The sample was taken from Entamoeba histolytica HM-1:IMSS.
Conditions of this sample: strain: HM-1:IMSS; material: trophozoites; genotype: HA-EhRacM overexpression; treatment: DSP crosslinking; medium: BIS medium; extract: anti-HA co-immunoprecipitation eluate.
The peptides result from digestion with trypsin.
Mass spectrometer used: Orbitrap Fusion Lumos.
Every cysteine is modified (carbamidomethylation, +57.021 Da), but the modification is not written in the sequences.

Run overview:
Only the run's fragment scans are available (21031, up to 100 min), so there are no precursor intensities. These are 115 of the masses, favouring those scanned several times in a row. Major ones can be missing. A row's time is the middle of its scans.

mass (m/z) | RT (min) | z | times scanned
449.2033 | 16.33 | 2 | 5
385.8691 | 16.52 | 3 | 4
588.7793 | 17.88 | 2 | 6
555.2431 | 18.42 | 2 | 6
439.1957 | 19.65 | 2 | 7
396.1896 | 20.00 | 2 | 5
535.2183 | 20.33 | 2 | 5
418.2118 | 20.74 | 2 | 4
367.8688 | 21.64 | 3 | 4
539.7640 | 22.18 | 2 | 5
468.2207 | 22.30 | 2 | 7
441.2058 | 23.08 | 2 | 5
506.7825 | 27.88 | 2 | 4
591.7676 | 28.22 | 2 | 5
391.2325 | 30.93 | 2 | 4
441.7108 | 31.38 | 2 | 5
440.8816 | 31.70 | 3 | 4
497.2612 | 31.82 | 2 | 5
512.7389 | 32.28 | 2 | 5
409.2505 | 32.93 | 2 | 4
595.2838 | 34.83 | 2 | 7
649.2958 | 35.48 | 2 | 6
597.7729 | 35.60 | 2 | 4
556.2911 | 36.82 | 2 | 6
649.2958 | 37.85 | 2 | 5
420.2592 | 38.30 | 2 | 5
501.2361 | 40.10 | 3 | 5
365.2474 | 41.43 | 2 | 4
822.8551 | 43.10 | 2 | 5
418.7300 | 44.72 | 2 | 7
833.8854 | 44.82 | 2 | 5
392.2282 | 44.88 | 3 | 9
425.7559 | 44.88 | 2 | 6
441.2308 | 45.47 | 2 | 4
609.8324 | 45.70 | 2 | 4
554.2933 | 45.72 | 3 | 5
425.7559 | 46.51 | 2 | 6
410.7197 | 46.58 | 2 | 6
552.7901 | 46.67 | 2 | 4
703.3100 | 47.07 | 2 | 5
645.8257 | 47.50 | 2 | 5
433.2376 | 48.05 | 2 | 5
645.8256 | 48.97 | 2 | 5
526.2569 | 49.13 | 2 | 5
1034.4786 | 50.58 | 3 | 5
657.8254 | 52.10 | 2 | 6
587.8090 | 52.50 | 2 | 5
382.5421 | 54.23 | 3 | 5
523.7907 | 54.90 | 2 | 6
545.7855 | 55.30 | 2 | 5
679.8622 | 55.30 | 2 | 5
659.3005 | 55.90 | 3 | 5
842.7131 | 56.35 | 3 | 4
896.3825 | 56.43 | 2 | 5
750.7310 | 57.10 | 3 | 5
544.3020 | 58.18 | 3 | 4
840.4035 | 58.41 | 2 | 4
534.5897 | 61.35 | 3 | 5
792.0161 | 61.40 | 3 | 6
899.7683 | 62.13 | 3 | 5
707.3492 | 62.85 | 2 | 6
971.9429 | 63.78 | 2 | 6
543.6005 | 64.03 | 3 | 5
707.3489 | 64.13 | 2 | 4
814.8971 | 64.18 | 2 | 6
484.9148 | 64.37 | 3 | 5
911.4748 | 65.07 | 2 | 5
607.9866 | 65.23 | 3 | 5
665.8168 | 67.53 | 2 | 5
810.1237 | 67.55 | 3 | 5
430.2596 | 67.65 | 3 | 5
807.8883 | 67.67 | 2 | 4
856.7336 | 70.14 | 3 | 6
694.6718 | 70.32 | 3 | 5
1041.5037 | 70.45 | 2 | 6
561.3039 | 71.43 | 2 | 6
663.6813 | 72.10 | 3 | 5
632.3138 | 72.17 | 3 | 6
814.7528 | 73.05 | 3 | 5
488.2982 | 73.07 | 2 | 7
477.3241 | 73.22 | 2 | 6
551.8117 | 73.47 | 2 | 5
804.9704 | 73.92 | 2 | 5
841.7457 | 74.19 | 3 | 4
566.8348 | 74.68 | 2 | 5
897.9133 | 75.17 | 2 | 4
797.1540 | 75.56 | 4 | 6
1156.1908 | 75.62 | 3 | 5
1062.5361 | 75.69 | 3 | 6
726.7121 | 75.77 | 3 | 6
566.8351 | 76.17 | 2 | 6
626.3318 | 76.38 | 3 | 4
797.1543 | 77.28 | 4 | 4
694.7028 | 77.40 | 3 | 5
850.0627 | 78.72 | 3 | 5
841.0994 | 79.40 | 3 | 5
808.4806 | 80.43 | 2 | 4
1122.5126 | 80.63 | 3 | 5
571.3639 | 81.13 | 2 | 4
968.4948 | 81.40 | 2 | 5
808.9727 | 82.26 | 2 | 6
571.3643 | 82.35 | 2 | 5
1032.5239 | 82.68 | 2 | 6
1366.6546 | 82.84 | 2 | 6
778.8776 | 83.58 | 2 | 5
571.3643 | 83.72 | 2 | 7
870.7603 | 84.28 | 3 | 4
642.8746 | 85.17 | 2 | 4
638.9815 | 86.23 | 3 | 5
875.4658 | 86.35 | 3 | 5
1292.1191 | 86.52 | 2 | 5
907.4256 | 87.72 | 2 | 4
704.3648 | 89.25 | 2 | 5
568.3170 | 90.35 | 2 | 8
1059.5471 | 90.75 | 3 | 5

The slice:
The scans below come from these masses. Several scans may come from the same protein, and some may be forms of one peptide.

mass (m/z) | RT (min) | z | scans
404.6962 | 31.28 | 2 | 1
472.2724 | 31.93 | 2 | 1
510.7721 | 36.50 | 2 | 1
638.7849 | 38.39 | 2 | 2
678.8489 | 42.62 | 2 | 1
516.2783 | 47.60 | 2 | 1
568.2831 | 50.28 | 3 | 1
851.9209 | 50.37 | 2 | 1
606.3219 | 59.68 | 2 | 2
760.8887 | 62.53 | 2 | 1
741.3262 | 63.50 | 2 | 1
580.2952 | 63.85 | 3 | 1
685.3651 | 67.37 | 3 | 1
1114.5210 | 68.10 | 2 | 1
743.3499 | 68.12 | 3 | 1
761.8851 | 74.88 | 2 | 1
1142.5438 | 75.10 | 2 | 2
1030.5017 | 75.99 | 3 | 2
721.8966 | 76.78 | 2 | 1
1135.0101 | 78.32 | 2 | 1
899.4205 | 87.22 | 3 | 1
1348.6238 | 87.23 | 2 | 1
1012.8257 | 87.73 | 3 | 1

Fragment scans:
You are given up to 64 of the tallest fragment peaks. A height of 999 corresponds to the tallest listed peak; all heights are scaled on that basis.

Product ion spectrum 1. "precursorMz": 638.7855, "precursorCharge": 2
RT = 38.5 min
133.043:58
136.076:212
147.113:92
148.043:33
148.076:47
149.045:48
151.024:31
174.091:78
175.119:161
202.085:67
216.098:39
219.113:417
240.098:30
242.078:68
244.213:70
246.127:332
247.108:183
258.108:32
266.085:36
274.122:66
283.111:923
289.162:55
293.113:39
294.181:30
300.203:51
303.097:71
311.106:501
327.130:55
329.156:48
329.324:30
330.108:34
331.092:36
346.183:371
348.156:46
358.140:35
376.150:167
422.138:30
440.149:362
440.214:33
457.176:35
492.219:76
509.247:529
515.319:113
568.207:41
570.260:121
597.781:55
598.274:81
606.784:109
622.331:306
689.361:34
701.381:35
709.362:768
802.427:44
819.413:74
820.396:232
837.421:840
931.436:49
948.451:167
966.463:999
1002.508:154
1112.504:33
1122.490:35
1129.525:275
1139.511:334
Identified fragments:
- imm(Y), 136.076
- y1, 175.119
- int(QS), 216.098
- int(EQ-H2O), 240.098
- b2-CH4SO, 247.108
- int(EQ), 258.108
- a2, 283.111
- y2, 289.162
- int(YE), 293.113
- b2, 311.106
- y3-NH3, 329.156
- y3, 346.183
- b3-CH4SO, 376.150
- b3-H2O, 422.138
- b3, 440.149
- y4-NH3, 492.219
- y4, 509.247
- b4, 568.207
- precursor-CH4SO(2+), 606.784
- y5, 622.331
- y6, 709.362
- y7-H2O, 819.413
- y7-NH3, 820.396
- y7, 837.421
- y8-H2O, 948.451
- y8, 966.463
- y9-NH3, 1112.504
- y9, 1129.525
Peptide call: M(+15.99)YEQSLYGNR
Confidence: firm
Runners-up: nothing close
From: RNA recognition motif domain containing protein (EHI_026440, C4M5W4)

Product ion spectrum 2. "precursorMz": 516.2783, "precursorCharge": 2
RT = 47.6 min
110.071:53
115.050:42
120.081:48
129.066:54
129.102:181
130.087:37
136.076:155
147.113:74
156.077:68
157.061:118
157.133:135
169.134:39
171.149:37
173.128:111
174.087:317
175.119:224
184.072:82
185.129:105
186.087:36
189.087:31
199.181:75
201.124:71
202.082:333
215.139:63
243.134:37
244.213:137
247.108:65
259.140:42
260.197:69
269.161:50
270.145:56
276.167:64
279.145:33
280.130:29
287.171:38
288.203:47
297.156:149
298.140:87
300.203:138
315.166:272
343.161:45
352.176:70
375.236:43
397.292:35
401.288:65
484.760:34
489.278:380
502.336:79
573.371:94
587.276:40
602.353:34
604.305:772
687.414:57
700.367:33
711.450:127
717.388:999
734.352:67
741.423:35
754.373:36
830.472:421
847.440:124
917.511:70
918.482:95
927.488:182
Identified fragments:
- int(SL-CO), 173.128
- a2, 174.087
- y1, 175.119
- b2-H2O, 184.072
- int(SL), 201.124
- b2, 202.082
- y2-NH3, 259.140
- y2, 276.167
- a3, 287.171
- b3-H2O, 297.156
- b3-NH3, 298.140
- b3, 315.166
- int(IDN), 343.161
- y3, 375.236
- y4, 489.278
- y5-NH3, 587.276
- y5, 604.305
- y6-NH3, 700.367
- y6, 717.388
- y7, 830.472
- y8, 917.511
Peptide call: NSLIDNVTR
Confidence: firm
Runners-up: nothing close
From: RNA recognition motif domain containing protein (EHI_026440, C4M5W4)

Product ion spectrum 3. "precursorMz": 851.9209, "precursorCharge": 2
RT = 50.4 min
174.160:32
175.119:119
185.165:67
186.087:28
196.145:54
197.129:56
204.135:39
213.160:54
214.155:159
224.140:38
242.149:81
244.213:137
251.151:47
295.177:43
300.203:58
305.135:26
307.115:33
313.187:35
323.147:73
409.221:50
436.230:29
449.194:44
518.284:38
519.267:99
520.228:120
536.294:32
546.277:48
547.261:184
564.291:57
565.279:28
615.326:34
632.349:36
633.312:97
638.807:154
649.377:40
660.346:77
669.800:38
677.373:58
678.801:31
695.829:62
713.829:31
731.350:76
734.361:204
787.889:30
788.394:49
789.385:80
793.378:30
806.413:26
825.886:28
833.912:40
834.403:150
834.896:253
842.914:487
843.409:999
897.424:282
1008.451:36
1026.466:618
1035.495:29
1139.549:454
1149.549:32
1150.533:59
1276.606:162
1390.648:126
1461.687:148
Identified fragments:
- y1, 175.119
- int(AN), 186.087
- a2, 214.155
- b2-H2O, 224.140
- b2, 242.149
- int(HL), 251.151
- b3-H2O, 295.177
- b3, 313.187
- int(ANH), 323.147
- b4-H2O, 409.221
- int(IANH), 436.230
- y3, 449.194
- y4, 520.228
- a5, 536.294
- b5-H2O, 546.277
- b5-NH3, 547.261
- b5, 564.291
- y5, 633.312
- y10(2+), 638.807
- a6, 649.377
- b6-NH3, 660.346
- b6, 677.373
- y11(2+), 695.829
- y12(2+), 731.350
- y6, 734.361
- y13(2+), 787.889
- y13(2+) isotope, 788.394
- b7-NH3, 789.385
- b7, 806.413
- precursor-H2O(2+), 842.914
- precursor-NH3(2+), 843.409
- y7, 897.424
- y8-H2O, 1008.451
- y8, 1026.466
- y9, 1139.549
- y10, 1276.606
- y11, 1390.648
- y12, 1461.687
Peptide call: QIANHLEYTLACNR
Confidence: firm
Runners-up: nothing close
From: Alpha-1,4 glucan phosphorylase (EHI_138380, C4M3I0)

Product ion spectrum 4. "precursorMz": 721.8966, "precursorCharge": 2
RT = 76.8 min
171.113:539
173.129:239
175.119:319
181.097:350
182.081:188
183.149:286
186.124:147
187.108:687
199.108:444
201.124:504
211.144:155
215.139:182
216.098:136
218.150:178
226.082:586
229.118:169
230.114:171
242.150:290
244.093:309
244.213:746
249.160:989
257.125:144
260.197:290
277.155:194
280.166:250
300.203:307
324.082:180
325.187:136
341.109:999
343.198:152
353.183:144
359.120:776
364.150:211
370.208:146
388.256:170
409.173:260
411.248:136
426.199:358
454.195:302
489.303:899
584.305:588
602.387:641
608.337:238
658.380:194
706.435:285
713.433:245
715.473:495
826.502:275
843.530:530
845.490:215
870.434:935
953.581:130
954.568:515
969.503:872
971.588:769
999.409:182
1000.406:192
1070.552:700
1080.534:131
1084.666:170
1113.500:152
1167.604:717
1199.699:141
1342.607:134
Identified fragments:
- a2, 216.098
- b2-H2O, 226.082
- b2, 244.093
- y2, 260.197
- int(ITQ-H2O), 325.187
- b3-H2O, 341.109
- int(ITQ), 343.198
- b3, 359.120
- int(IQQ), 370.208
- y3, 388.256
- b4-H2O, 454.195
- y4, 489.303
- y5, 602.387
- y6, 715.473
- y7-NH3, 826.502
- y7, 843.530
- y8-H2O, 953.581
- y8-NH3, 954.568
- y8, 971.588
- y9, 1084.666
- y10, 1199.699
Peptide call: ENDIQQIITQLK
Confidence: firm
Runners-up: nothing close
From: Chaperone DnaJ C-terminal domain-containing protein (EHI_110820, C4LUC8)

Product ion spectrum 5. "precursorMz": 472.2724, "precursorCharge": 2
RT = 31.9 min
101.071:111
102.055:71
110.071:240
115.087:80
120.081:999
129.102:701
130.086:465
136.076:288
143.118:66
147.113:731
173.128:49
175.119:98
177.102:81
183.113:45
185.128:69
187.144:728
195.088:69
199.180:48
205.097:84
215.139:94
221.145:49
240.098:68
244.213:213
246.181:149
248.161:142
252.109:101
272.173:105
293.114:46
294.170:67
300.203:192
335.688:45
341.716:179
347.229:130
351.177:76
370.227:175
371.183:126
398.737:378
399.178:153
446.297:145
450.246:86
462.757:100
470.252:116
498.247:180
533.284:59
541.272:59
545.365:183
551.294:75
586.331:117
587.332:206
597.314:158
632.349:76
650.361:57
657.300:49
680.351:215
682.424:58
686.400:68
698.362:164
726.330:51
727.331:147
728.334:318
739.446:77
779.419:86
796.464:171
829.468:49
Identified fragments:
- imm(H), 110.071
- imm(F), 120.081
- y1-H2O, 129.102
- y1-NH3, 130.086
- y1, 147.113
- a2, 177.102
- int(GH), 195.088
- b2, 205.097
- y4-NH3(2+), 215.139
- y2, 246.181
- int(GGH), 252.109
- y6(2+), 341.716
- y3, 347.229
- int(GGHV), 351.177
- y7(2+), 370.227
- a4, 371.183
- y8(2+), 398.737
- b4, 399.178
- y4, 446.297
- a5, 470.252
- b5, 498.247
- y5, 545.365
- b6, 597.314
- b7-H2O, 680.351
- y6, 682.424
- b7, 698.362
- y7, 739.446
- b8-H2O, 779.419
- y8, 796.464
Peptide call: FGGHVVTVK
Confidence: firm
Runners-up: nothing close
From: Alpha-1,4 glucan phosphorylase (EHI_138380, C4M3I0)

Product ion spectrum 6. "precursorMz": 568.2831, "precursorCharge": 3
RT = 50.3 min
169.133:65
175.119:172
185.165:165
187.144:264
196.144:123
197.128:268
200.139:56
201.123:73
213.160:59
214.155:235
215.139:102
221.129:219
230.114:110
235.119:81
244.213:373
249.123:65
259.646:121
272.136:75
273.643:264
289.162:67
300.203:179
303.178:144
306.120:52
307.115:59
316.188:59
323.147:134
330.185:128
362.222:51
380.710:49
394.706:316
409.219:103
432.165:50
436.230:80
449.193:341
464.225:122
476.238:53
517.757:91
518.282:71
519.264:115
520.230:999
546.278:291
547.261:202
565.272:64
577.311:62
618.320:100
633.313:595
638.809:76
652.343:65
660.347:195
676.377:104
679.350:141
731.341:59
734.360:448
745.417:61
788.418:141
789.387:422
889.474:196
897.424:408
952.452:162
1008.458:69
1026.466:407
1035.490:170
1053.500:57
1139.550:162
The same neutral mass as scan 3, at another charge and at about the same time. Shared peaks include that scan's y3, y4, y5, y6, y7, y8, y9 and y10(2+).
Identified fragments:
- y1, 175.119
- int(TL-CO), 187.144
- int(TL-H2O), 197.128
- a2, 214.155
- int(TL), 215.139
- y2-NH3, 272.136
- b5-H2O(2+), 273.643
- y2, 289.162
- int(ANH), 323.147
- b6-H2O(2+), 330.185
- b7-H2O(2+), 394.706
- b4-H2O, 409.219
- y3-NH3, 432.165
- int(IANH), 436.230
- y3, 449.193
- y11(3+), 464.225
- b8-H2O(2+), 476.238
- y4, 520.230
- b5-H2O, 546.278
- b5-NH3, 547.261
- y5, 633.313
- y10(2+), 638.809
- b6-NH3, 660.347
- y6, 734.360
- b7-NH3, 789.387
- y7, 897.424
- b8-NH3, 952.452
- y8-H2O, 1008.458
- y8, 1026.466
- b9-NH3, 1053.500
- y9, 1139.550
Peptide call: QIANHLEYTLACNR
Confidence: firm
Runners-up: nothing close
From: Alpha-1,4 glucan phosphorylase (EHI_138380, C4M3I0)

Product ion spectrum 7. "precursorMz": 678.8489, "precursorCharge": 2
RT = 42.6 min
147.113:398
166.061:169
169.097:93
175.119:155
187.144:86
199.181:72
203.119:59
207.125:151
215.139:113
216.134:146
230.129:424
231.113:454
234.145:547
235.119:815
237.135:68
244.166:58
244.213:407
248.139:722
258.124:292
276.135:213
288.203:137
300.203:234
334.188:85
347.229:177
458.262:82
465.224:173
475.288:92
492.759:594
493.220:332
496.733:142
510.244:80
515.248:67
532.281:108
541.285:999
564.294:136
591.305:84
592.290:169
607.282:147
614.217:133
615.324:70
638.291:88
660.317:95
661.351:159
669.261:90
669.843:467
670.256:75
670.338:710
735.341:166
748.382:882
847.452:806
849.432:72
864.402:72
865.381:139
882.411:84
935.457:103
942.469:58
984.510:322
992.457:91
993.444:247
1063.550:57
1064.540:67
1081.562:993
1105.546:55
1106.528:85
Identified fragments:
- y1, 147.113
- int(PH-CO), 207.125
- y2-H2O, 216.134
- y2, 234.145
- int(PH), 235.119
- int(HV), 237.135
- a2, 248.139
- b2-H2O, 258.124
- b2, 276.135
- int(PHV), 334.188
- y3, 347.229
- y4-NH3, 458.262
- y4, 475.288
- y9(2+), 492.759
- b4-NH3, 493.220
- b9-H2O(2+), 496.733
- b4, 510.244
- y10-H2O(2+), 532.281
- y10(2+), 541.285
- b5-H2O, 591.305
- b5-NH3, 592.290
- int(PHVSGE), 607.282
- y6, 661.351
- precursor-H2O(2+), 669.843
- precursor-NH3(2+), 670.338
- y7, 748.382
- y8, 847.452
- b8-H2O, 864.402
- b8-NH3, 865.381
- b8, 882.411
- y9, 984.510
- b9-H2O, 992.457
- b9-NH3, 993.444
- y10-H2O, 1063.550
- y10-NH3, 1064.540
- y10, 1081.562
- b10-H2O, 1105.546
- b10-NH3, 1106.528
Peptide call: QFPHVSGEQLSK
Confidence: firm
Runners-up: nothing close
From: Alpha-1,4 glucan phosphorylase (EHI_138380, C4M3I0)

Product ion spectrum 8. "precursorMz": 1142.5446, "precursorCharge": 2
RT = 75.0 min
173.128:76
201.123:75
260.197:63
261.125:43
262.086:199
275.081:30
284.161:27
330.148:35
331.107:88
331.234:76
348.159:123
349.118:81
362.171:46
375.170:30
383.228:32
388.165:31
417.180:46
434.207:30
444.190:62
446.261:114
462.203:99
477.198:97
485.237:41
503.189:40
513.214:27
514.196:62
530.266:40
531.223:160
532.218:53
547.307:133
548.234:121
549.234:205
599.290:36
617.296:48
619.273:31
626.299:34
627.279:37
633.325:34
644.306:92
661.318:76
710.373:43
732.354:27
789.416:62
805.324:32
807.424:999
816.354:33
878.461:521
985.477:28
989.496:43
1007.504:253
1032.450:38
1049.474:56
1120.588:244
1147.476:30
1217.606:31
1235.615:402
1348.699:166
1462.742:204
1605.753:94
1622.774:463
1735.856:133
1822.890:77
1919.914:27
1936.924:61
Identified fragments:
- a2, 173.128
- b2, 201.123
- y2, 260.197
- int(LM(+15.99)), 261.125
- int(M(+15.99)N), 262.086
- int(CN), 275.081
- b3-CH4SO, 284.161
- b3-H2O, 330.148
- int(M(+15.99)NS-H2O), 331.107
- y3, 331.234
- b3, 348.159
- int(M(+15.99)NS), 349.118
- int(PYT), 362.171
- int(LM(+15.99)N), 375.170
- int(ICN), 388.165
- a4, 434.207
- b4-H2O, 444.190
- y4, 446.261
- b4, 462.203
- int(PYTD), 477.198
- b5-CH4SO, 485.237
- int(CNLD), 503.189
- b5-H2O, 531.223
- y5, 547.307
- int(PYTDA), 548.234
- b5, 549.234
- b6-H2O, 644.306
- int(PYTDAL), 661.318
- y6, 710.373
- y7-H2O, 789.416
- b7-NH3, 805.324
- y7, 807.424
- y8, 878.461
- b9-CH4SO, 985.477
- y9-H2O, 989.496
- y9, 1007.504
- b9-NH3, 1032.450
- b9, 1049.474
- y10, 1120.588
- b10-NH3, 1147.476
- y11-H2O, 1217.606
- y11, 1235.615
- y12, 1348.699
- y13, 1462.742
- y14-NH3, 1605.753
- y14, 1622.774
- y15, 1735.856
- y16, 1822.890
- y17-NH3, 1919.914
- y17, 1936.924
Peptide call: SLM(+15.99)NSICNLDLEAPYTDALK
Confidence: firm
Runners-up: nothing close
From: Alpha-1,4 glucan phosphorylase (EHI_138380, C4M3I0)

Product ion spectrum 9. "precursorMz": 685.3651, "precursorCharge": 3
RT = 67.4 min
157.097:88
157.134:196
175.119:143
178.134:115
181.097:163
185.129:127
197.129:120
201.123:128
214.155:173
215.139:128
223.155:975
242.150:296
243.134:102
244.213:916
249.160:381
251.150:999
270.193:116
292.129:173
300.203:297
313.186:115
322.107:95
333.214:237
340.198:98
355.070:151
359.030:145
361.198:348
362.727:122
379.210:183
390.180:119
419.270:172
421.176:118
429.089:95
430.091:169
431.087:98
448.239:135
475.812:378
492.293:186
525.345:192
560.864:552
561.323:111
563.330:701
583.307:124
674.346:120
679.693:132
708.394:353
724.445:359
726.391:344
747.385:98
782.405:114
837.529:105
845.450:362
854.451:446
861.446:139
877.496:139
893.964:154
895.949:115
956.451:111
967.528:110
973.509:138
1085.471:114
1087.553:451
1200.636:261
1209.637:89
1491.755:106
Identified fragments:
- int(LA-CO), 157.134
- int(LA), 185.129
- int(LQ-CO), 214.155
- a2, 223.155
- int(LQ), 242.150
- b2, 251.150
- int(YQ), 292.129
- int(QLA), 313.186
- y3, 333.214
- b3-H2O, 361.198
- b3, 379.210
- y4, 448.239
- b4, 492.293
- y5, 561.323
- b5, 563.330
- precursor-NH3(3+), 679.693
- y6, 708.394
- b6, 726.391
- b12(2+), 747.385
- y7, 845.450
- b7, 854.451
- b14(2+), 861.446
- y15-NH3(2+), 893.964
- b15-H2O(2+), 895.949
- b8, 967.528
- y8, 973.509
- y9, 1087.553
- y10, 1200.636
- b10, 1209.637
- y12, 1491.755
Peptide call: HLQLAYQINQHFLDSVK
Confidence: firm
Runners-up: nothing close
From: Alpha-1,4 glucan phosphorylase (EHI_138380, C4M3I0)

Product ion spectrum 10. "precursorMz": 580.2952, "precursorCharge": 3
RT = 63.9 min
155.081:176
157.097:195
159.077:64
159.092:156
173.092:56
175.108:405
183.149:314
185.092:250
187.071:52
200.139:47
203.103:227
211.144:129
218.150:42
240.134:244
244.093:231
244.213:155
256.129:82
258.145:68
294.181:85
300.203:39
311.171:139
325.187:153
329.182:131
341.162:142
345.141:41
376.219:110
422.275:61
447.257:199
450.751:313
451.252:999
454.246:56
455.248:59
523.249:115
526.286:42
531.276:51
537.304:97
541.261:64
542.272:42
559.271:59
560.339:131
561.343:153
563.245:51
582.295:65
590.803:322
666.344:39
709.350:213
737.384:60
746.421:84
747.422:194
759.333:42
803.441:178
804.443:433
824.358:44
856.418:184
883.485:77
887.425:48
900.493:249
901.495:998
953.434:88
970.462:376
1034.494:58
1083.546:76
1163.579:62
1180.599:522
Identified fragments:
- a2, 175.108
- b2-H2O, 185.092
- b2, 203.103
- int(ADG), 244.093
- b3-H2O, 256.129
- y2, 294.181
- int(PIN), 325.187
- int(TADG), 345.141
- y3, 422.275
- a6, 531.276
- y4, 537.304
- b6-H2O, 541.261
- y9(2+), 542.272
- b6, 559.271
- y10-NH3(2+), 582.295
- y10(2+), 590.803
- y6, 709.350
- y7, 856.418
- y8-NH3, 953.434
- y8, 970.462
- y9, 1083.546
- y10-NH3, 1163.579
- y10, 1180.599
Peptide call: TTADGIPINFGDDKFK
Confidence: firm
Runners-up: nothing close
From: Alpha-1,4 glucan phosphorylase (EHI_138380, C4M3I0)
Looks chimeric with: GSIPGWLAGTAK, 2+, precursor 579.32. Ions: y2 218.150, b3 258.145, y4 376.219, y5 447.257, y6 560.339, y7 746.421, y8 803.441, y9 900.493

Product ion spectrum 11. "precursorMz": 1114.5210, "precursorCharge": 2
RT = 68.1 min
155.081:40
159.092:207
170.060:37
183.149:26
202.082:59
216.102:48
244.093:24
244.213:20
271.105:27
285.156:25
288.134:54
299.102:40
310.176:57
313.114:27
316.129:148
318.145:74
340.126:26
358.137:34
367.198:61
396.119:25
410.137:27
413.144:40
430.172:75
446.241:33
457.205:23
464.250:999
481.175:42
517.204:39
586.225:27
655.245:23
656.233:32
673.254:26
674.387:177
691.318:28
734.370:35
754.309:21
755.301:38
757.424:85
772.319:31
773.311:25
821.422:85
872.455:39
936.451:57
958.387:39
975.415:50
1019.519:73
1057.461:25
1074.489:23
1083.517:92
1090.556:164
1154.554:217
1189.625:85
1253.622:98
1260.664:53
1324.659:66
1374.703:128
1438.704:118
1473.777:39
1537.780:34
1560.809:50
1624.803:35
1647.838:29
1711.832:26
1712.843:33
Identified fragments:
- int(PG), 155.081
- imm(W), 159.092
- int(NS), 202.082
- int(EN), 244.093
- int(VNA), 285.156
- a2, 288.134
- y2, 310.176
- b2, 316.129
- int(PGY), 318.145
- y3, 367.198
- int(FDM(+15.99)), 410.137
- b3-NH3, 413.144
- b3, 430.172
- y4-H2O, 446.241
- y4, 464.250
- int(AFDM(+15.99)), 481.175
- b4, 517.204
- b5-H2O, 586.225
- b6-H2O, 673.254
- y6, 674.387
- y7-CH4SO, 757.424
- b7-H2O, 772.319
- b7-NH3, 773.311
- y7, 821.422
- y8-CH4SO, 872.455
- y8, 936.451
- b9-NH3, 958.387
- b9, 975.415
- y9-CH4SO, 1019.519
- b10-NH3, 1057.461
- b10, 1074.489
- y9, 1083.517
- y10-CH4SO, 1090.556
- y10, 1154.554
- y11-CH4SO, 1189.625
- y11, 1253.622
- y12-CH4SO, 1260.664
- y12, 1324.659
- y13-CH4SO, 1374.703
- y13, 1438.704
- y14-CH4SO, 1473.777
- y14, 1537.780
- y15-CH4SO, 1560.809
- y15, 1624.803
- y16-CH4SO, 1647.838
- y16, 1711.832
- y16 isotope, 1712.843
Peptide call: WENSSSVNAVAFDM(+15.99)PIPGYK
Confidence: firm
Runners-up: nothing close
From: Alpha-1,4 glucan phosphorylase (EHI_138380, C4M3I0)

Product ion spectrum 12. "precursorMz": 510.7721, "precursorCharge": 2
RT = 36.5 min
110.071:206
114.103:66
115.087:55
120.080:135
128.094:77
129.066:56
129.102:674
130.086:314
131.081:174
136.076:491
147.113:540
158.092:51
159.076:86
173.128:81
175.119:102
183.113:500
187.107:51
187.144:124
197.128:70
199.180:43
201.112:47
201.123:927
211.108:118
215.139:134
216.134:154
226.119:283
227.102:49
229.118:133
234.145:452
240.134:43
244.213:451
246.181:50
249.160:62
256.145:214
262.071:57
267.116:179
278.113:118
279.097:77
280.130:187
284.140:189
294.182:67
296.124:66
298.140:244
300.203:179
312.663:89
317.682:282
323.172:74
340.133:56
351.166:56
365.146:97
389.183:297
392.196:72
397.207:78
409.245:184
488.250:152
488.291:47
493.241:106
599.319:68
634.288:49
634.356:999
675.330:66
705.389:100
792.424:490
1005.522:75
Identified fragments:
- y1-H2O, 129.102
- y1-NH3, 130.086
- int(SA-CO), 131.081
- imm(Y), 136.076
- y1, 147.113
- int(SA), 159.076
- int(VS), 187.107
- a2, 201.123
- b2-H2O, 211.108
- int(PQ), 226.119
- b2, 229.118
- y2, 246.181
- b3-H2O, 298.140
- y5(2+), 317.682
- int(PQY), 389.183
- y3, 409.245
- int(PQYV), 488.250
- y5, 634.356
- y6, 705.389
- y7, 792.424
Peptide call: EVSAPQYVK
Confidence: firm
Runners-up: nothing close
From: RNA recognition motif domain containing protein (EHI_026440, C4M5W4)

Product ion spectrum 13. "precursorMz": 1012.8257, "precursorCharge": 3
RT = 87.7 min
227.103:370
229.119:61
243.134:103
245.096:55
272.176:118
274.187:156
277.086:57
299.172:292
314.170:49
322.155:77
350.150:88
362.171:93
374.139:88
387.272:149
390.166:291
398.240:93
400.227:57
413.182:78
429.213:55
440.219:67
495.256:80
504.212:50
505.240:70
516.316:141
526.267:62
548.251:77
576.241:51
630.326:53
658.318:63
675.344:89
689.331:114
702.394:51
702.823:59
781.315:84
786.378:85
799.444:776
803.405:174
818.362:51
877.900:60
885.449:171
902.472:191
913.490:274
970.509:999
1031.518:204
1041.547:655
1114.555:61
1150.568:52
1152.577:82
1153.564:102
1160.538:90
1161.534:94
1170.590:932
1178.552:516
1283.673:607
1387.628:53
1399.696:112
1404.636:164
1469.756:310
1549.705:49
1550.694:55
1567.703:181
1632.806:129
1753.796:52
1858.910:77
Identified fragments:
- int(PE), 227.103
- int(VE), 229.119
- int(LE), 243.134
- int(M(+15.99)P), 245.096
- y2, 274.187
- int(EM(+15.99)), 277.086
- b3, 299.172
- int(LEA), 314.170
- int(YW-CO), 322.155
- int(YW), 350.150
- int(EM(+15.99)P), 374.139
- y3, 387.272
- int(PEY), 390.166
- b4, 398.240
- y6(2+), 400.227
- int(PWE), 413.182
- int(WLE), 429.213
- b6-NH3, 495.256
- int(QVEM(+15.99)), 504.212
- y4, 516.316
- int(PWEI), 526.267
- b7-NH3, 658.318
- b7, 675.344
- int(PEYWL), 689.331
- y5, 702.394
- b8-NH3, 786.378
- y6, 799.444
- b8, 803.405
- b9-NH3, 885.449
- b9, 902.472
- y7, 913.490
- y8, 970.509
- b10, 1031.518
- y9, 1041.547
- b11-CH4SO, 1114.555
- y10-H2O, 1152.577
- y10-NH3, 1153.564
- b11-H2O, 1160.538
- b11-NH3, 1161.534
- y10, 1170.590
- b11, 1178.552
- y11, 1283.673
- b13-NH3, 1387.628
- b13, 1404.636
- y12, 1469.756
- b14-H2O, 1549.705
- b14-NH3, 1550.694
- b14, 1567.703
- y13, 1632.806
- b15, 1753.796
- y15, 1858.910
Peptide call: QGIVGGYQVEM(+15.99)PEYWLEAGNPWEIVR
Confidence: firm
Runners-up: nothing close
From: Alpha-1,4 glucan phosphorylase (EHI_138380, C4M3I0)

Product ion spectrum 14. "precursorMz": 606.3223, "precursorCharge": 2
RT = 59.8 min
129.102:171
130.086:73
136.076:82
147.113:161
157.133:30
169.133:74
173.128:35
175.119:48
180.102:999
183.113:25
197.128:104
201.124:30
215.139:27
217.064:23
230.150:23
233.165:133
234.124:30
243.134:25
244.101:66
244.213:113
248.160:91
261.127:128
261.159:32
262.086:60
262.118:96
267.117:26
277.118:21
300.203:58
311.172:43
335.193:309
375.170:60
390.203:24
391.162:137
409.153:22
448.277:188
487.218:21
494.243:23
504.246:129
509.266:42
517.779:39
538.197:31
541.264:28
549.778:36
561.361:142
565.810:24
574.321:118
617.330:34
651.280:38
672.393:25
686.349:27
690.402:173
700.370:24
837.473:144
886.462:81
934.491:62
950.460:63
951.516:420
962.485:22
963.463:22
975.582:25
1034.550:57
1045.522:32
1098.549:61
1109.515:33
Identified fragments:
- y1-H2O, 129.102
- y1-NH3, 130.086
- y1, 147.113
- b2-CH4SO, 197.128
- y2-H2O, 230.150
- y2, 248.160
- b2, 261.127
- b3-CH4SO, 311.172
- y3, 335.193
- b3, 375.170
- int(FEI), 390.203
- int(NFE), 391.162
- int(M(+15.99)NF), 409.153
- y4, 448.277
- int(NFEI), 504.246
- y9-CH4SO(2+), 517.779
- int(M(+15.99)NFE), 538.197
- y9-NH3(2+), 541.264
- y9(2+), 549.778
- y5, 561.361
- precursor-CH4SO(2+), 574.321
- b5, 651.280
- y6-H2O, 672.393
- y6, 690.402
- b6-CH4SO, 700.370
- y7, 837.473
- y8-NH3, 934.491
- y8, 951.516
- y9-CH4SO, 1034.550
- y9, 1098.549
Peptide call: LM(+15.99)NFEIISTK
Confidence: firm
Runners-up: nothing close
From: RNA recognition motif domain containing protein (EHI_026440, C4M5W4)

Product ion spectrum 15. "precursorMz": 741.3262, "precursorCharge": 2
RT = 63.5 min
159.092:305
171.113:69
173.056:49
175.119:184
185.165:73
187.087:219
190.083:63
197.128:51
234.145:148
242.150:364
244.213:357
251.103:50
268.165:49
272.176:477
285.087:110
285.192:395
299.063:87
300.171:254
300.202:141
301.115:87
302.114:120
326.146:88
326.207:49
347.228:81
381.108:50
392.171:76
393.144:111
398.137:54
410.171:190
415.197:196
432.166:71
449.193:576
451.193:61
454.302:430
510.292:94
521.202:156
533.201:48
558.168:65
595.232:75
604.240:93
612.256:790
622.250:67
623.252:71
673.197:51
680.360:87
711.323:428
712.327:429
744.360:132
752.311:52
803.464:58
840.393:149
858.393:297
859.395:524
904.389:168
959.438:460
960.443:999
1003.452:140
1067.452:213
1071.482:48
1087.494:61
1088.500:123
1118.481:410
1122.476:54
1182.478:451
Identified fragments:
- imm(W), 159.092
- y2, 234.145
- a2, 272.176
- b2, 300.171
- y3, 347.228
- int(SM(+15.99)Y), 398.137
- b3, 415.197
- y4, 510.292
- int(YCSM(+15.99)), 558.168
- y6-CH4SO, 680.360
- y6, 744.360
- y7-CH4SO, 840.393
- y7, 904.389
- y8-CH4SO, 1003.452
- y8, 1067.452
- y9-CH4SO, 1118.481
- y9, 1182.478
Peptide call: LWDYCSM(+15.99)YLSK
Confidence: firm
Runners-up: nothing close
From: Alpha-1,4 glucan phosphorylase (EHI_138380, C4M3I0)

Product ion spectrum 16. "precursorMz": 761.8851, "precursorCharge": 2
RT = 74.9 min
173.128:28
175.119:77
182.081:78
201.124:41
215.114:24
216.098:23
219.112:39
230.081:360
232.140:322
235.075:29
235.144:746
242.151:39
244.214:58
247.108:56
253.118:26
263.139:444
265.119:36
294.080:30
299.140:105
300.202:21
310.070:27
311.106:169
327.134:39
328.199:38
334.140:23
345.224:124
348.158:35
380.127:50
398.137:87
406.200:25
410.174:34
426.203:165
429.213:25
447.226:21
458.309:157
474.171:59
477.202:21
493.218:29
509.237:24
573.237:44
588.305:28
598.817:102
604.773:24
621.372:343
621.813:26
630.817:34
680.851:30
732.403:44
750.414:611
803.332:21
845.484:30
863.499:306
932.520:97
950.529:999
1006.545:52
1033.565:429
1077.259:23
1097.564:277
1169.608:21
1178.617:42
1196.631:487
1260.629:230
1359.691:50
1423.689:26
Identified fragments:
- int(SI-CO), 173.128
- y1, 175.119
- int(SI), 201.124
- y2-NH3, 215.114
- y2, 232.140
- int(M(+15.99)S), 235.075
- a2, 235.144
- b2, 263.139
- int(YY-CO), 299.140
- int(YM(+15.99)), 311.106
- int(YY), 327.134
- y3-NH3, 328.199
- y3, 345.224
- int(M(+15.99)SI), 348.158
- int(YM(+15.99)S-H2O), 380.127
- int(YM(+15.99)S), 398.137
- int(IEY), 406.200
- b3, 426.203
- y4, 458.309
- int(YYM(+15.99)), 474.171
- int(M(+15.99)SIE), 477.202
- b4-CH4SO, 509.237
- b4, 573.237
- y10-CH4SO(2+), 598.817
- y5, 621.372
- y10-H2O(2+), 621.813
- y10(2+), 630.817
- y6-H2O, 732.403
- y6, 750.414
- y7-H2O, 845.484
- y7, 863.499
- y8-H2O, 932.520
- y8, 950.529
- y9-CH4SO, 1033.565
- y9, 1097.564
- y10-CH4SO, 1196.631
- y10, 1260.629
- y11-CH4SO, 1359.691
- y11, 1423.689
Peptide call: VYYM(+15.99)SIEYLIGR
Confidence: firm
Runners-up: nothing close
From: Alpha-1,4 glucan phosphorylase (EHI_138380, C4M3I0)

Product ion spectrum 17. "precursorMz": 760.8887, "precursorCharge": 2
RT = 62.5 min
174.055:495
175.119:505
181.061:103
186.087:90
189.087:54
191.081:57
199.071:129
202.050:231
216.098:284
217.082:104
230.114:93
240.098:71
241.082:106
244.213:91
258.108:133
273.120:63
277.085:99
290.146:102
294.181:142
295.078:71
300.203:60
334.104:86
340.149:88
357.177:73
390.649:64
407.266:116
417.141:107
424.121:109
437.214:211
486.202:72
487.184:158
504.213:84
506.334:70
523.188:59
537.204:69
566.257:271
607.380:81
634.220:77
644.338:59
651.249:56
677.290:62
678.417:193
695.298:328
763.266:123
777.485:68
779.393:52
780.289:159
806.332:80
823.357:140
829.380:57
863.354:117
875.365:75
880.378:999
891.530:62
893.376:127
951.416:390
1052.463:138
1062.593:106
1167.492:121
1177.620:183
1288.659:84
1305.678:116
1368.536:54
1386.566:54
Identified fragments:
- b2-NH3, 199.071
- b2, 216.098
- y2, 294.181
- y3, 407.266
- y4, 506.334
- y5, 607.380
- y12-H2O(2+), 644.338
- y6, 678.417
- y7, 777.485
- y8, 891.530
- y10, 1062.593
- y11, 1177.620
- y12-NH3, 1288.659
- y12, 1305.678
Peptide call: SQQDGNNVATVLFK
Confidence: firm
Runners-up: nothing close
From: RNA recognition motif domain containing protein (EHI_026440, C4M5W4)

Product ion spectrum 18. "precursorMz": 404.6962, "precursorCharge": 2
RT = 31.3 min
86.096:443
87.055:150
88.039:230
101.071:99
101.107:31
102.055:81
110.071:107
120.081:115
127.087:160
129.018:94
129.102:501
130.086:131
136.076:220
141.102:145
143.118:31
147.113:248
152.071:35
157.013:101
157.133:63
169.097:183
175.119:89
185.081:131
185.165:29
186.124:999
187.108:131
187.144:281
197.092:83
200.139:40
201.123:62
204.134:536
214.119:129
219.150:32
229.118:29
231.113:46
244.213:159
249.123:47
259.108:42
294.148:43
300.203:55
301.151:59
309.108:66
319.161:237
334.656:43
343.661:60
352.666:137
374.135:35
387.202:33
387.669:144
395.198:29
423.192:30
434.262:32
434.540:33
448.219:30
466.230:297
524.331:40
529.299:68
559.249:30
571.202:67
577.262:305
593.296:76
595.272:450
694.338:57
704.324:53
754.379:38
Identified fragments:
- a1, 87.055
- imm(D), 88.039
- imm(K), 101.107
- imm(E), 102.055
- imm(F), 120.081
- y1-H2O, 129.102
- y1-NH3, 130.086
- y1, 147.113
- a2, 186.124
- y2-NH3, 187.108
- b2-NH3, 197.092
- int(VE-CO), 201.123
- y2, 204.134
- b2, 214.119
- int(VE), 229.118
- y3-H2O, 301.151
- y3, 319.161
- y4-H2O, 448.219
- y4, 466.230
- y5-H2O, 577.262
- y5, 595.272
- y6, 694.338
Peptide call: NVEFDGK
Confidence: firm
Runners-up: nothing close
From: RNA recognition motif domain containing protein (EHI_026440, C4M5W4)

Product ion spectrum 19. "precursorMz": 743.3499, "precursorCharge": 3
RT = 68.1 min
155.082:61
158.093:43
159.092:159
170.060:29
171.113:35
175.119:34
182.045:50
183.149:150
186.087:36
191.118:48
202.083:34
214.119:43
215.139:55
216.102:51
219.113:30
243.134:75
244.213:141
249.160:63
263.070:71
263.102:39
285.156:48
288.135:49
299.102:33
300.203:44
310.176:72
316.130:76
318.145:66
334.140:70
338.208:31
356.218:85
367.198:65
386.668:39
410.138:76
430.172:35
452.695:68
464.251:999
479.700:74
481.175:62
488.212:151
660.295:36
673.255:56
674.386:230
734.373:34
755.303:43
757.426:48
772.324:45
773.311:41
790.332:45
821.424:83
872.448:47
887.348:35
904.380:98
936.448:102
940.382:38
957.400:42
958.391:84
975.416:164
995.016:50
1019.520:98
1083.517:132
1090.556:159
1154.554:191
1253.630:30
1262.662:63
Same neutral mass as scan 11, at another charge and at about the same time. The peaks in common include scan 11's y3, y4, y6, y7, y8, y9, y10 and y11.
Identified fragments:
- int(PG), 155.082
- int(NA-CO), 158.093
- imm(W), 159.092
- int(AV), 171.113
- int(NA), 186.087
- int(AF-CO), 191.118
- int(NS), 202.083
- int(VN), 214.119
- int(AF), 219.113
- int(DM(+15.99)), 263.070
- int(FD), 263.102
- int(VNA), 285.156
- a2, 288.135
- y2, 310.176
- b2, 316.130
- int(PGY), 318.145
- int(AFD), 334.140
- y3, 367.198
- int(FDM(+15.99)), 410.138
- b3, 430.172
- y4, 464.251
- int(AFDM(+15.99)), 481.175
- b6-H2O, 673.255
- y6, 674.386
- y7-CH4SO, 757.426
- b7-H2O, 772.324
- b7-NH3, 773.311
- b7, 790.332
- y7, 821.424
- y8-CH4SO, 872.448
- b8-NH3, 887.348
- b8, 904.380
- y8, 936.448
- b9-H2O, 957.400
- b9-NH3, 958.391
- b9, 975.416
- y9-CH4SO, 1019.520
- y9, 1083.517
- y10-CH4SO, 1090.556
- y10, 1154.554
- y11, 1253.630
Peptide call: WENSSSVNAVAFDM(+15.99)PIPGYK
Confidence: firm
Runners-up: nothing close
From: Alpha-1,4 glucan phosphorylase (EHI_138380, C4M3I0)

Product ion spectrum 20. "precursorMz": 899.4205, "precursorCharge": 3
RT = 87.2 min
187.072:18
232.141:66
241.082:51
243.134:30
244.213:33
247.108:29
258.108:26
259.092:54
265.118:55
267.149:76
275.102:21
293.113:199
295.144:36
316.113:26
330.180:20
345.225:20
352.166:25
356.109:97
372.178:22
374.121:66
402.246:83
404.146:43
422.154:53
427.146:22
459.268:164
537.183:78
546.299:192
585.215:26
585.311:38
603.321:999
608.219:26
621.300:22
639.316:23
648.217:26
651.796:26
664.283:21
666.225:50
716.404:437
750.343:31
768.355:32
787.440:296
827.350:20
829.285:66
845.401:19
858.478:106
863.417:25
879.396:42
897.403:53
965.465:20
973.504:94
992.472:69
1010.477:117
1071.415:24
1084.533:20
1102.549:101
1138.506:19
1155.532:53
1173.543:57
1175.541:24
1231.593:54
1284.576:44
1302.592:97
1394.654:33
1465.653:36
Identified fragments:
- int(DA), 187.072
- y2, 232.141
- int(EE-H2O), 241.082
- int(IE), 243.134
- int(DAA), 258.108
- int(EE), 259.092
- int(YE-CO), 265.118
- a2, 267.149
- int(YE-H2O), 275.102
- int(YE), 293.113
- b2, 295.144
- int(EDA), 316.113
- y3, 345.225
- b3, 352.166
- int(EED-H2O), 356.109
- int(IEE), 372.178
- int(EED), 374.121
- y4, 402.246
- int(EYE-H2O), 404.146
- int(EYE), 422.154
- y5, 459.268
- int(YEED), 537.183
- y6, 546.299
- int(YEYE), 585.215
- y7-H2O, 585.311
- y7, 603.321
- b6-H2O, 621.300
- b6, 639.316
- y8, 716.404
- b7-H2O, 750.343
- b7, 768.355
- y9, 787.440
- y10, 858.478
- b8-H2O, 879.396
- b8, 897.403
- y11, 973.504
- b9-H2O, 992.472
- b9, 1010.477
- y12-H2O, 1084.533
- y12, 1102.549
- b10-H2O, 1155.532
- b10, 1173.543
- y13, 1231.593
- b11-H2O, 1284.576
- b11, 1302.592
- y14, 1394.654
- b12, 1465.653
Peptide call: FFGSSIEELYEYEEDAALGSGGLGR
Confidence: firm
Runners-up: nothing close
From: Alpha-1,4 glucan phosphorylase (EHI_138380, C4M3I0)

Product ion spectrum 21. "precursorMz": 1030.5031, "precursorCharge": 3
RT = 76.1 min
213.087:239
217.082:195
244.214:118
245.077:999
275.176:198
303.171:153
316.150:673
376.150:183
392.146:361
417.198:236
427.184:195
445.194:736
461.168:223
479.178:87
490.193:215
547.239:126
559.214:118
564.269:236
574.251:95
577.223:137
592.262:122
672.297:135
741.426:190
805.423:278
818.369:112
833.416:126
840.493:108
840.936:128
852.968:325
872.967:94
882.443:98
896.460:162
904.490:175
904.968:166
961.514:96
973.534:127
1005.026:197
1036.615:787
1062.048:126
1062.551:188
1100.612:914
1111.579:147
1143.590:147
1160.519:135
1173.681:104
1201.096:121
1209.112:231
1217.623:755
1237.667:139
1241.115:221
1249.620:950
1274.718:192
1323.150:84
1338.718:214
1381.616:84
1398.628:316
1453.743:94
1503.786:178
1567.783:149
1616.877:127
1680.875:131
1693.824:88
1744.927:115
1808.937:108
Identified fragments:
- int(PD), 213.087
- int(DT), 217.082
- int(DE), 245.077
- b3, 316.150
- int(PDY), 376.150
- int(DEF), 392.146
- a4, 417.198
- b4-H2O, 427.184
- b4, 445.194
- int(PDYN), 490.193
- a5, 564.269
- b5-H2O, 574.251
- int(PDYNS), 577.223
- b5, 592.262
- y7-CH4SO, 741.426
- y7, 805.423
- y8-CH4SO, 840.493
- y15(2+), 840.936
- y16-CH4SO(2+), 872.967
- y16-NH3(2+), 896.460
- y8, 904.490
- y16(2+), 904.968
- y17(2+), 961.514
- y18(2+), 1005.026
- y10-CH4SO, 1036.615
- y19(2+), 1062.048
- y19(2+) isotope, 1062.551
- y10, 1100.612
- y20-CH4SO(2+), 1111.579
- y20(2+), 1143.590
- y21(2+), 1201.096
- y22-CH4SO(2+), 1217.623
- y11, 1237.667
- y22-NH3(2+), 1241.115
- y22(2+), 1249.620
- y12-CH4SO, 1274.718
- y23(2+), 1323.150
- y12, 1338.718
- y13, 1453.743
- y14-CH4SO, 1503.786
- y14, 1567.783
- y15-CH4SO, 1616.877
- y15, 1680.875
- y16-CH4SO, 1744.927
- y16, 1808.937
Peptide call: SIDEFPDYNSIQLNDTHPVVGALELM(+15.99)R
Confidence: firm
Runners-up: nothing close
From: Alpha-1,4 glucan phosphorylase (EHI_138380, C4M3I0)

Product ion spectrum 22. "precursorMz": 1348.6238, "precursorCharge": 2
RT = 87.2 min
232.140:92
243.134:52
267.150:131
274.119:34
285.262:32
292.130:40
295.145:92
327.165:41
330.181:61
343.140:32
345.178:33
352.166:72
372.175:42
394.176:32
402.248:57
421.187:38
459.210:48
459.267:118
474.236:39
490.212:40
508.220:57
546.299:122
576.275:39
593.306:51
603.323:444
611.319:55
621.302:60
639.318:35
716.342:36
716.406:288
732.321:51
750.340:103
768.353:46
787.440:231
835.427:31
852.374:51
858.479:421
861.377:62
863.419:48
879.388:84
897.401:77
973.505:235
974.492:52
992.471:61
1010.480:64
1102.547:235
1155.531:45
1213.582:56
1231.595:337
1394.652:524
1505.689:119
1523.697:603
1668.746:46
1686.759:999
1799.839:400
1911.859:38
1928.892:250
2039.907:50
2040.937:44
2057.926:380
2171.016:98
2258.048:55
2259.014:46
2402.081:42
Same neutral mass as scan 20, at another charge and at about the same time. Shared peaks include that scan's y7, y8, y9, y10, y11, y12, y13 and y14.
Identified fragments:
- y2, 232.140
- int(IE), 243.134
- a2, 267.150
- int(FGS-H2O), 274.119
- int(FGS), 292.130
- b2, 295.145
- int(GSSI), 345.178
- b3, 352.166
- int(IEE), 372.175
- y4, 402.248
- b4-H2O, 421.187
- int(SIEE), 459.210
- y5, 459.267
- b5-H2O, 508.220
- y6, 546.299
- y7, 603.323
- a6, 611.319
- b6-H2O, 621.302
- b6, 639.318
- y8, 716.406
- b7-H2O, 750.340
- b7, 768.353
- y9, 787.440
- y10, 858.479
- b8-H2O, 879.388
- b8, 897.401
- y11, 973.505
- b9-H2O, 992.471
- b9, 1010.480
- y12, 1102.547
- b10-H2O, 1155.531
- y13-H2O, 1213.582
- y13, 1231.595
- y14, 1394.652
- y15-H2O, 1505.689
- y15, 1523.697
- y16-H2O, 1668.746
- y16, 1686.759
- y17, 1799.839
- y18-NH3, 1911.859
- y18, 1928.892
- y19-H2O, 2039.907
- y19, 2057.926
- y20, 2171.016
- y21, 2258.048
- y23, 2402.081
Peptide call: FFGSSIEELYEYEEDAALGSGGLGR
Confidence: firm
Runners-up: nothing close
From: Alpha-1,4 glucan phosphorylase (EHI_138380, C4M3I0)

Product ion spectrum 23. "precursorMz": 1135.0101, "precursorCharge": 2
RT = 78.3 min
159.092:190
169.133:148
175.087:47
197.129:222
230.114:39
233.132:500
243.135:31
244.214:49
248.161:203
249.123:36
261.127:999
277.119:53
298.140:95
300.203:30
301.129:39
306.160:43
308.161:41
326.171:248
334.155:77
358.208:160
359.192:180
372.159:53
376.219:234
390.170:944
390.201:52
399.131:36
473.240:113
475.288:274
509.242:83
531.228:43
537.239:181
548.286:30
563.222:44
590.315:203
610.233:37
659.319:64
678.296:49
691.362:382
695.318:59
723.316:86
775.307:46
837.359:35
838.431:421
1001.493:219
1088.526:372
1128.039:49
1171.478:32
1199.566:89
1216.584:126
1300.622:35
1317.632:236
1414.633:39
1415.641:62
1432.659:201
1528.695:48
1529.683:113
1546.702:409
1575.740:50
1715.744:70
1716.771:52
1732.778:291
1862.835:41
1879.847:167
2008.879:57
Identified fragments:
- imm(W), 159.092
- b2-CH4SO, 197.129
- int(TQ), 230.114
- a2, 233.132
- int(LE), 243.135
- y2, 248.161
- int(FT), 249.123
- b2, 261.127
- int(EF), 277.119
- int(WN), 301.129
- int(FW-CO), 306.160
- b3-CH4SO, 326.171
- int(FW), 334.155
- y3-H2O, 358.208
- y3-NH3, 359.192
- b3-H2O, 372.159
- y3, 376.219
- b3, 390.170
- int(LEF), 390.201
- b4-CH4SO, 473.240
- y4, 475.288
- a4, 509.242
- b4, 537.239
- int(FWND), 563.222
- y5, 590.315
- y11(2+), 659.319
- y6, 691.362
- a5, 695.318
- b5, 723.316
- b6, 837.359
- y7, 838.431
- y8, 1001.493
- y9, 1088.526
- y10-NH3, 1199.566
- y10, 1216.584
- y11, 1317.632
- y12-NH3, 1415.641
- y12, 1432.659
- y13-H2O, 1528.695
- y13-NH3, 1529.683
- y13, 1546.702
- y14-NH3, 1715.744
- y14, 1732.778
- y15-NH3, 1862.835
- y15, 1879.847
- y16, 2008.879
Peptide call: M(+15.99)LEFWNDTQSYFTDVQTK
Confidence: firm
Runners-up: nothing close
From: Alpha-1,4 glucan phosphorylase (EHI_138380, C4M3I0)

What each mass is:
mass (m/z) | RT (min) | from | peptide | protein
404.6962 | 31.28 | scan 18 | NVEFDGK | RNA recognition motif domain containing protein (C4M5W4)
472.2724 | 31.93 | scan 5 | FGGHVVTVK | Alpha-1,4 glucan phosphorylase (C4M3I0)
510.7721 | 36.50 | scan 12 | EVSAPQYVK | RNA recognition motif domain containing protein (C4M5W4)
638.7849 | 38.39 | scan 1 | M(+15.99)YEQSLYGNR | RNA recognition motif domain containing protein (C4M5W4)
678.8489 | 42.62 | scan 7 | QFPHVSGEQLSK | Alpha-1,4 glucan phosphorylase (C4M3I0)
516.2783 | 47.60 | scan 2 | NSLIDNVTR | RNA recognition motif domain containing protein (C4M5W4)
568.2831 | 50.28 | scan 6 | QIANHLEYTLACNR | Alpha-1,4 glucan phosphorylase (C4M3I0)
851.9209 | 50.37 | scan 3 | QIANHLEYTLACNR | Alpha-1,4 glucan phosphorylase (C4M3I0)
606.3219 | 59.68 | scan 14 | LM(+15.99)NFEIISTK | RNA recognition motif domain containing protein (C4M5W4)
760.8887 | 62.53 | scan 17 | SQQDGNNVATVLFK | RNA recognition motif domain containing protein (C4M5W4)
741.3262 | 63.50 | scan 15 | LWDYCSM(+15.99)YLSK | Alpha-1,4 glucan phosphorylase (C4M3I0)
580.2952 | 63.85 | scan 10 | TTADGIPINFGDDKFK | Alpha-1,4 glucan phosphorylase (C4M3I0)
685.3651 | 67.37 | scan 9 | HLQLAYQINQHFLDSVK | Alpha-1,4 glucan phosphorylase (C4M3I0)
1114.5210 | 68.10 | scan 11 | WENSSSVNAVAFDM(+15.99)PIPGYK | Alpha-1,4 glucan phosphorylase (C4M3I0)
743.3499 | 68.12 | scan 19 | WENSSSVNAVAFDM(+15.99)PIPGYK | Alpha-1,4 glucan phosphorylase (C4M3I0)
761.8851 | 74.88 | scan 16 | VYYM(+15.99)SIEYLIGR | Alpha-1,4 glucan phosphorylase (C4M3I0)
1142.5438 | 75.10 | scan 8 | SLM(+15.99)NSICNLDLEAPYTDALK | Alpha-1,4 glucan phosphorylase (C4M3I0)
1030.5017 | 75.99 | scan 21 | SIDEFPDYNSIQLNDTHPVVGALELM(+15.99)R | Alpha-1,4 glucan phosphorylase (C4M3I0)
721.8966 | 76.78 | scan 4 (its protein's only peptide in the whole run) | ENDIQQIITQLK | Chaperone DnaJ C-terminal domain-containing protein (C4LUC8) (rests on one peptide)
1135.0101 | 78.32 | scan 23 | M(+15.99)LEFWNDTQSYFTDVQTK | Alpha-1,4 glucan phosphorylase (C4M3I0)
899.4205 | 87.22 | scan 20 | FFGSSIEELYEYEEDAALGSGGLGR | Alpha-1,4 glucan phosphorylase (C4M3I0)
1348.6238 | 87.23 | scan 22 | FFGSSIEELYEYEEDAALGSGGLGR | Alpha-1,4 glucan phosphorylase (C4M3I0)
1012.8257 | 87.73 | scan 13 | QGIVGGYQVEM(+15.99)PEYWLEAGNPWEIVR | Alpha-1,4 glucan phosphorylase (C4M3I0)

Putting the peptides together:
- Scans 1, 2, 12, 14, 17 and 18: 6 peptides of RNA recognition motif domain containing protein (EHI_026440, C4M5W4). These scans cover residues 39-47, 80-93, 107-123, 155-163 and 171-180 of its 239 residues.
- Scans 3, 5, 6, 7, 8, 9, 10, 11, 13, 15, 16, 19, 20, 21, 22 and 23: 13 peptides of Alpha-1,4 glucan phosphorylase (EHI_138380, C4M3I0). These scans cover residues 19-34, 36-46, 54-67, 87-104, 106-162, 192-217, 226-234, 244-263, 350-376, 424-440 and 442-453 of its 867 residues.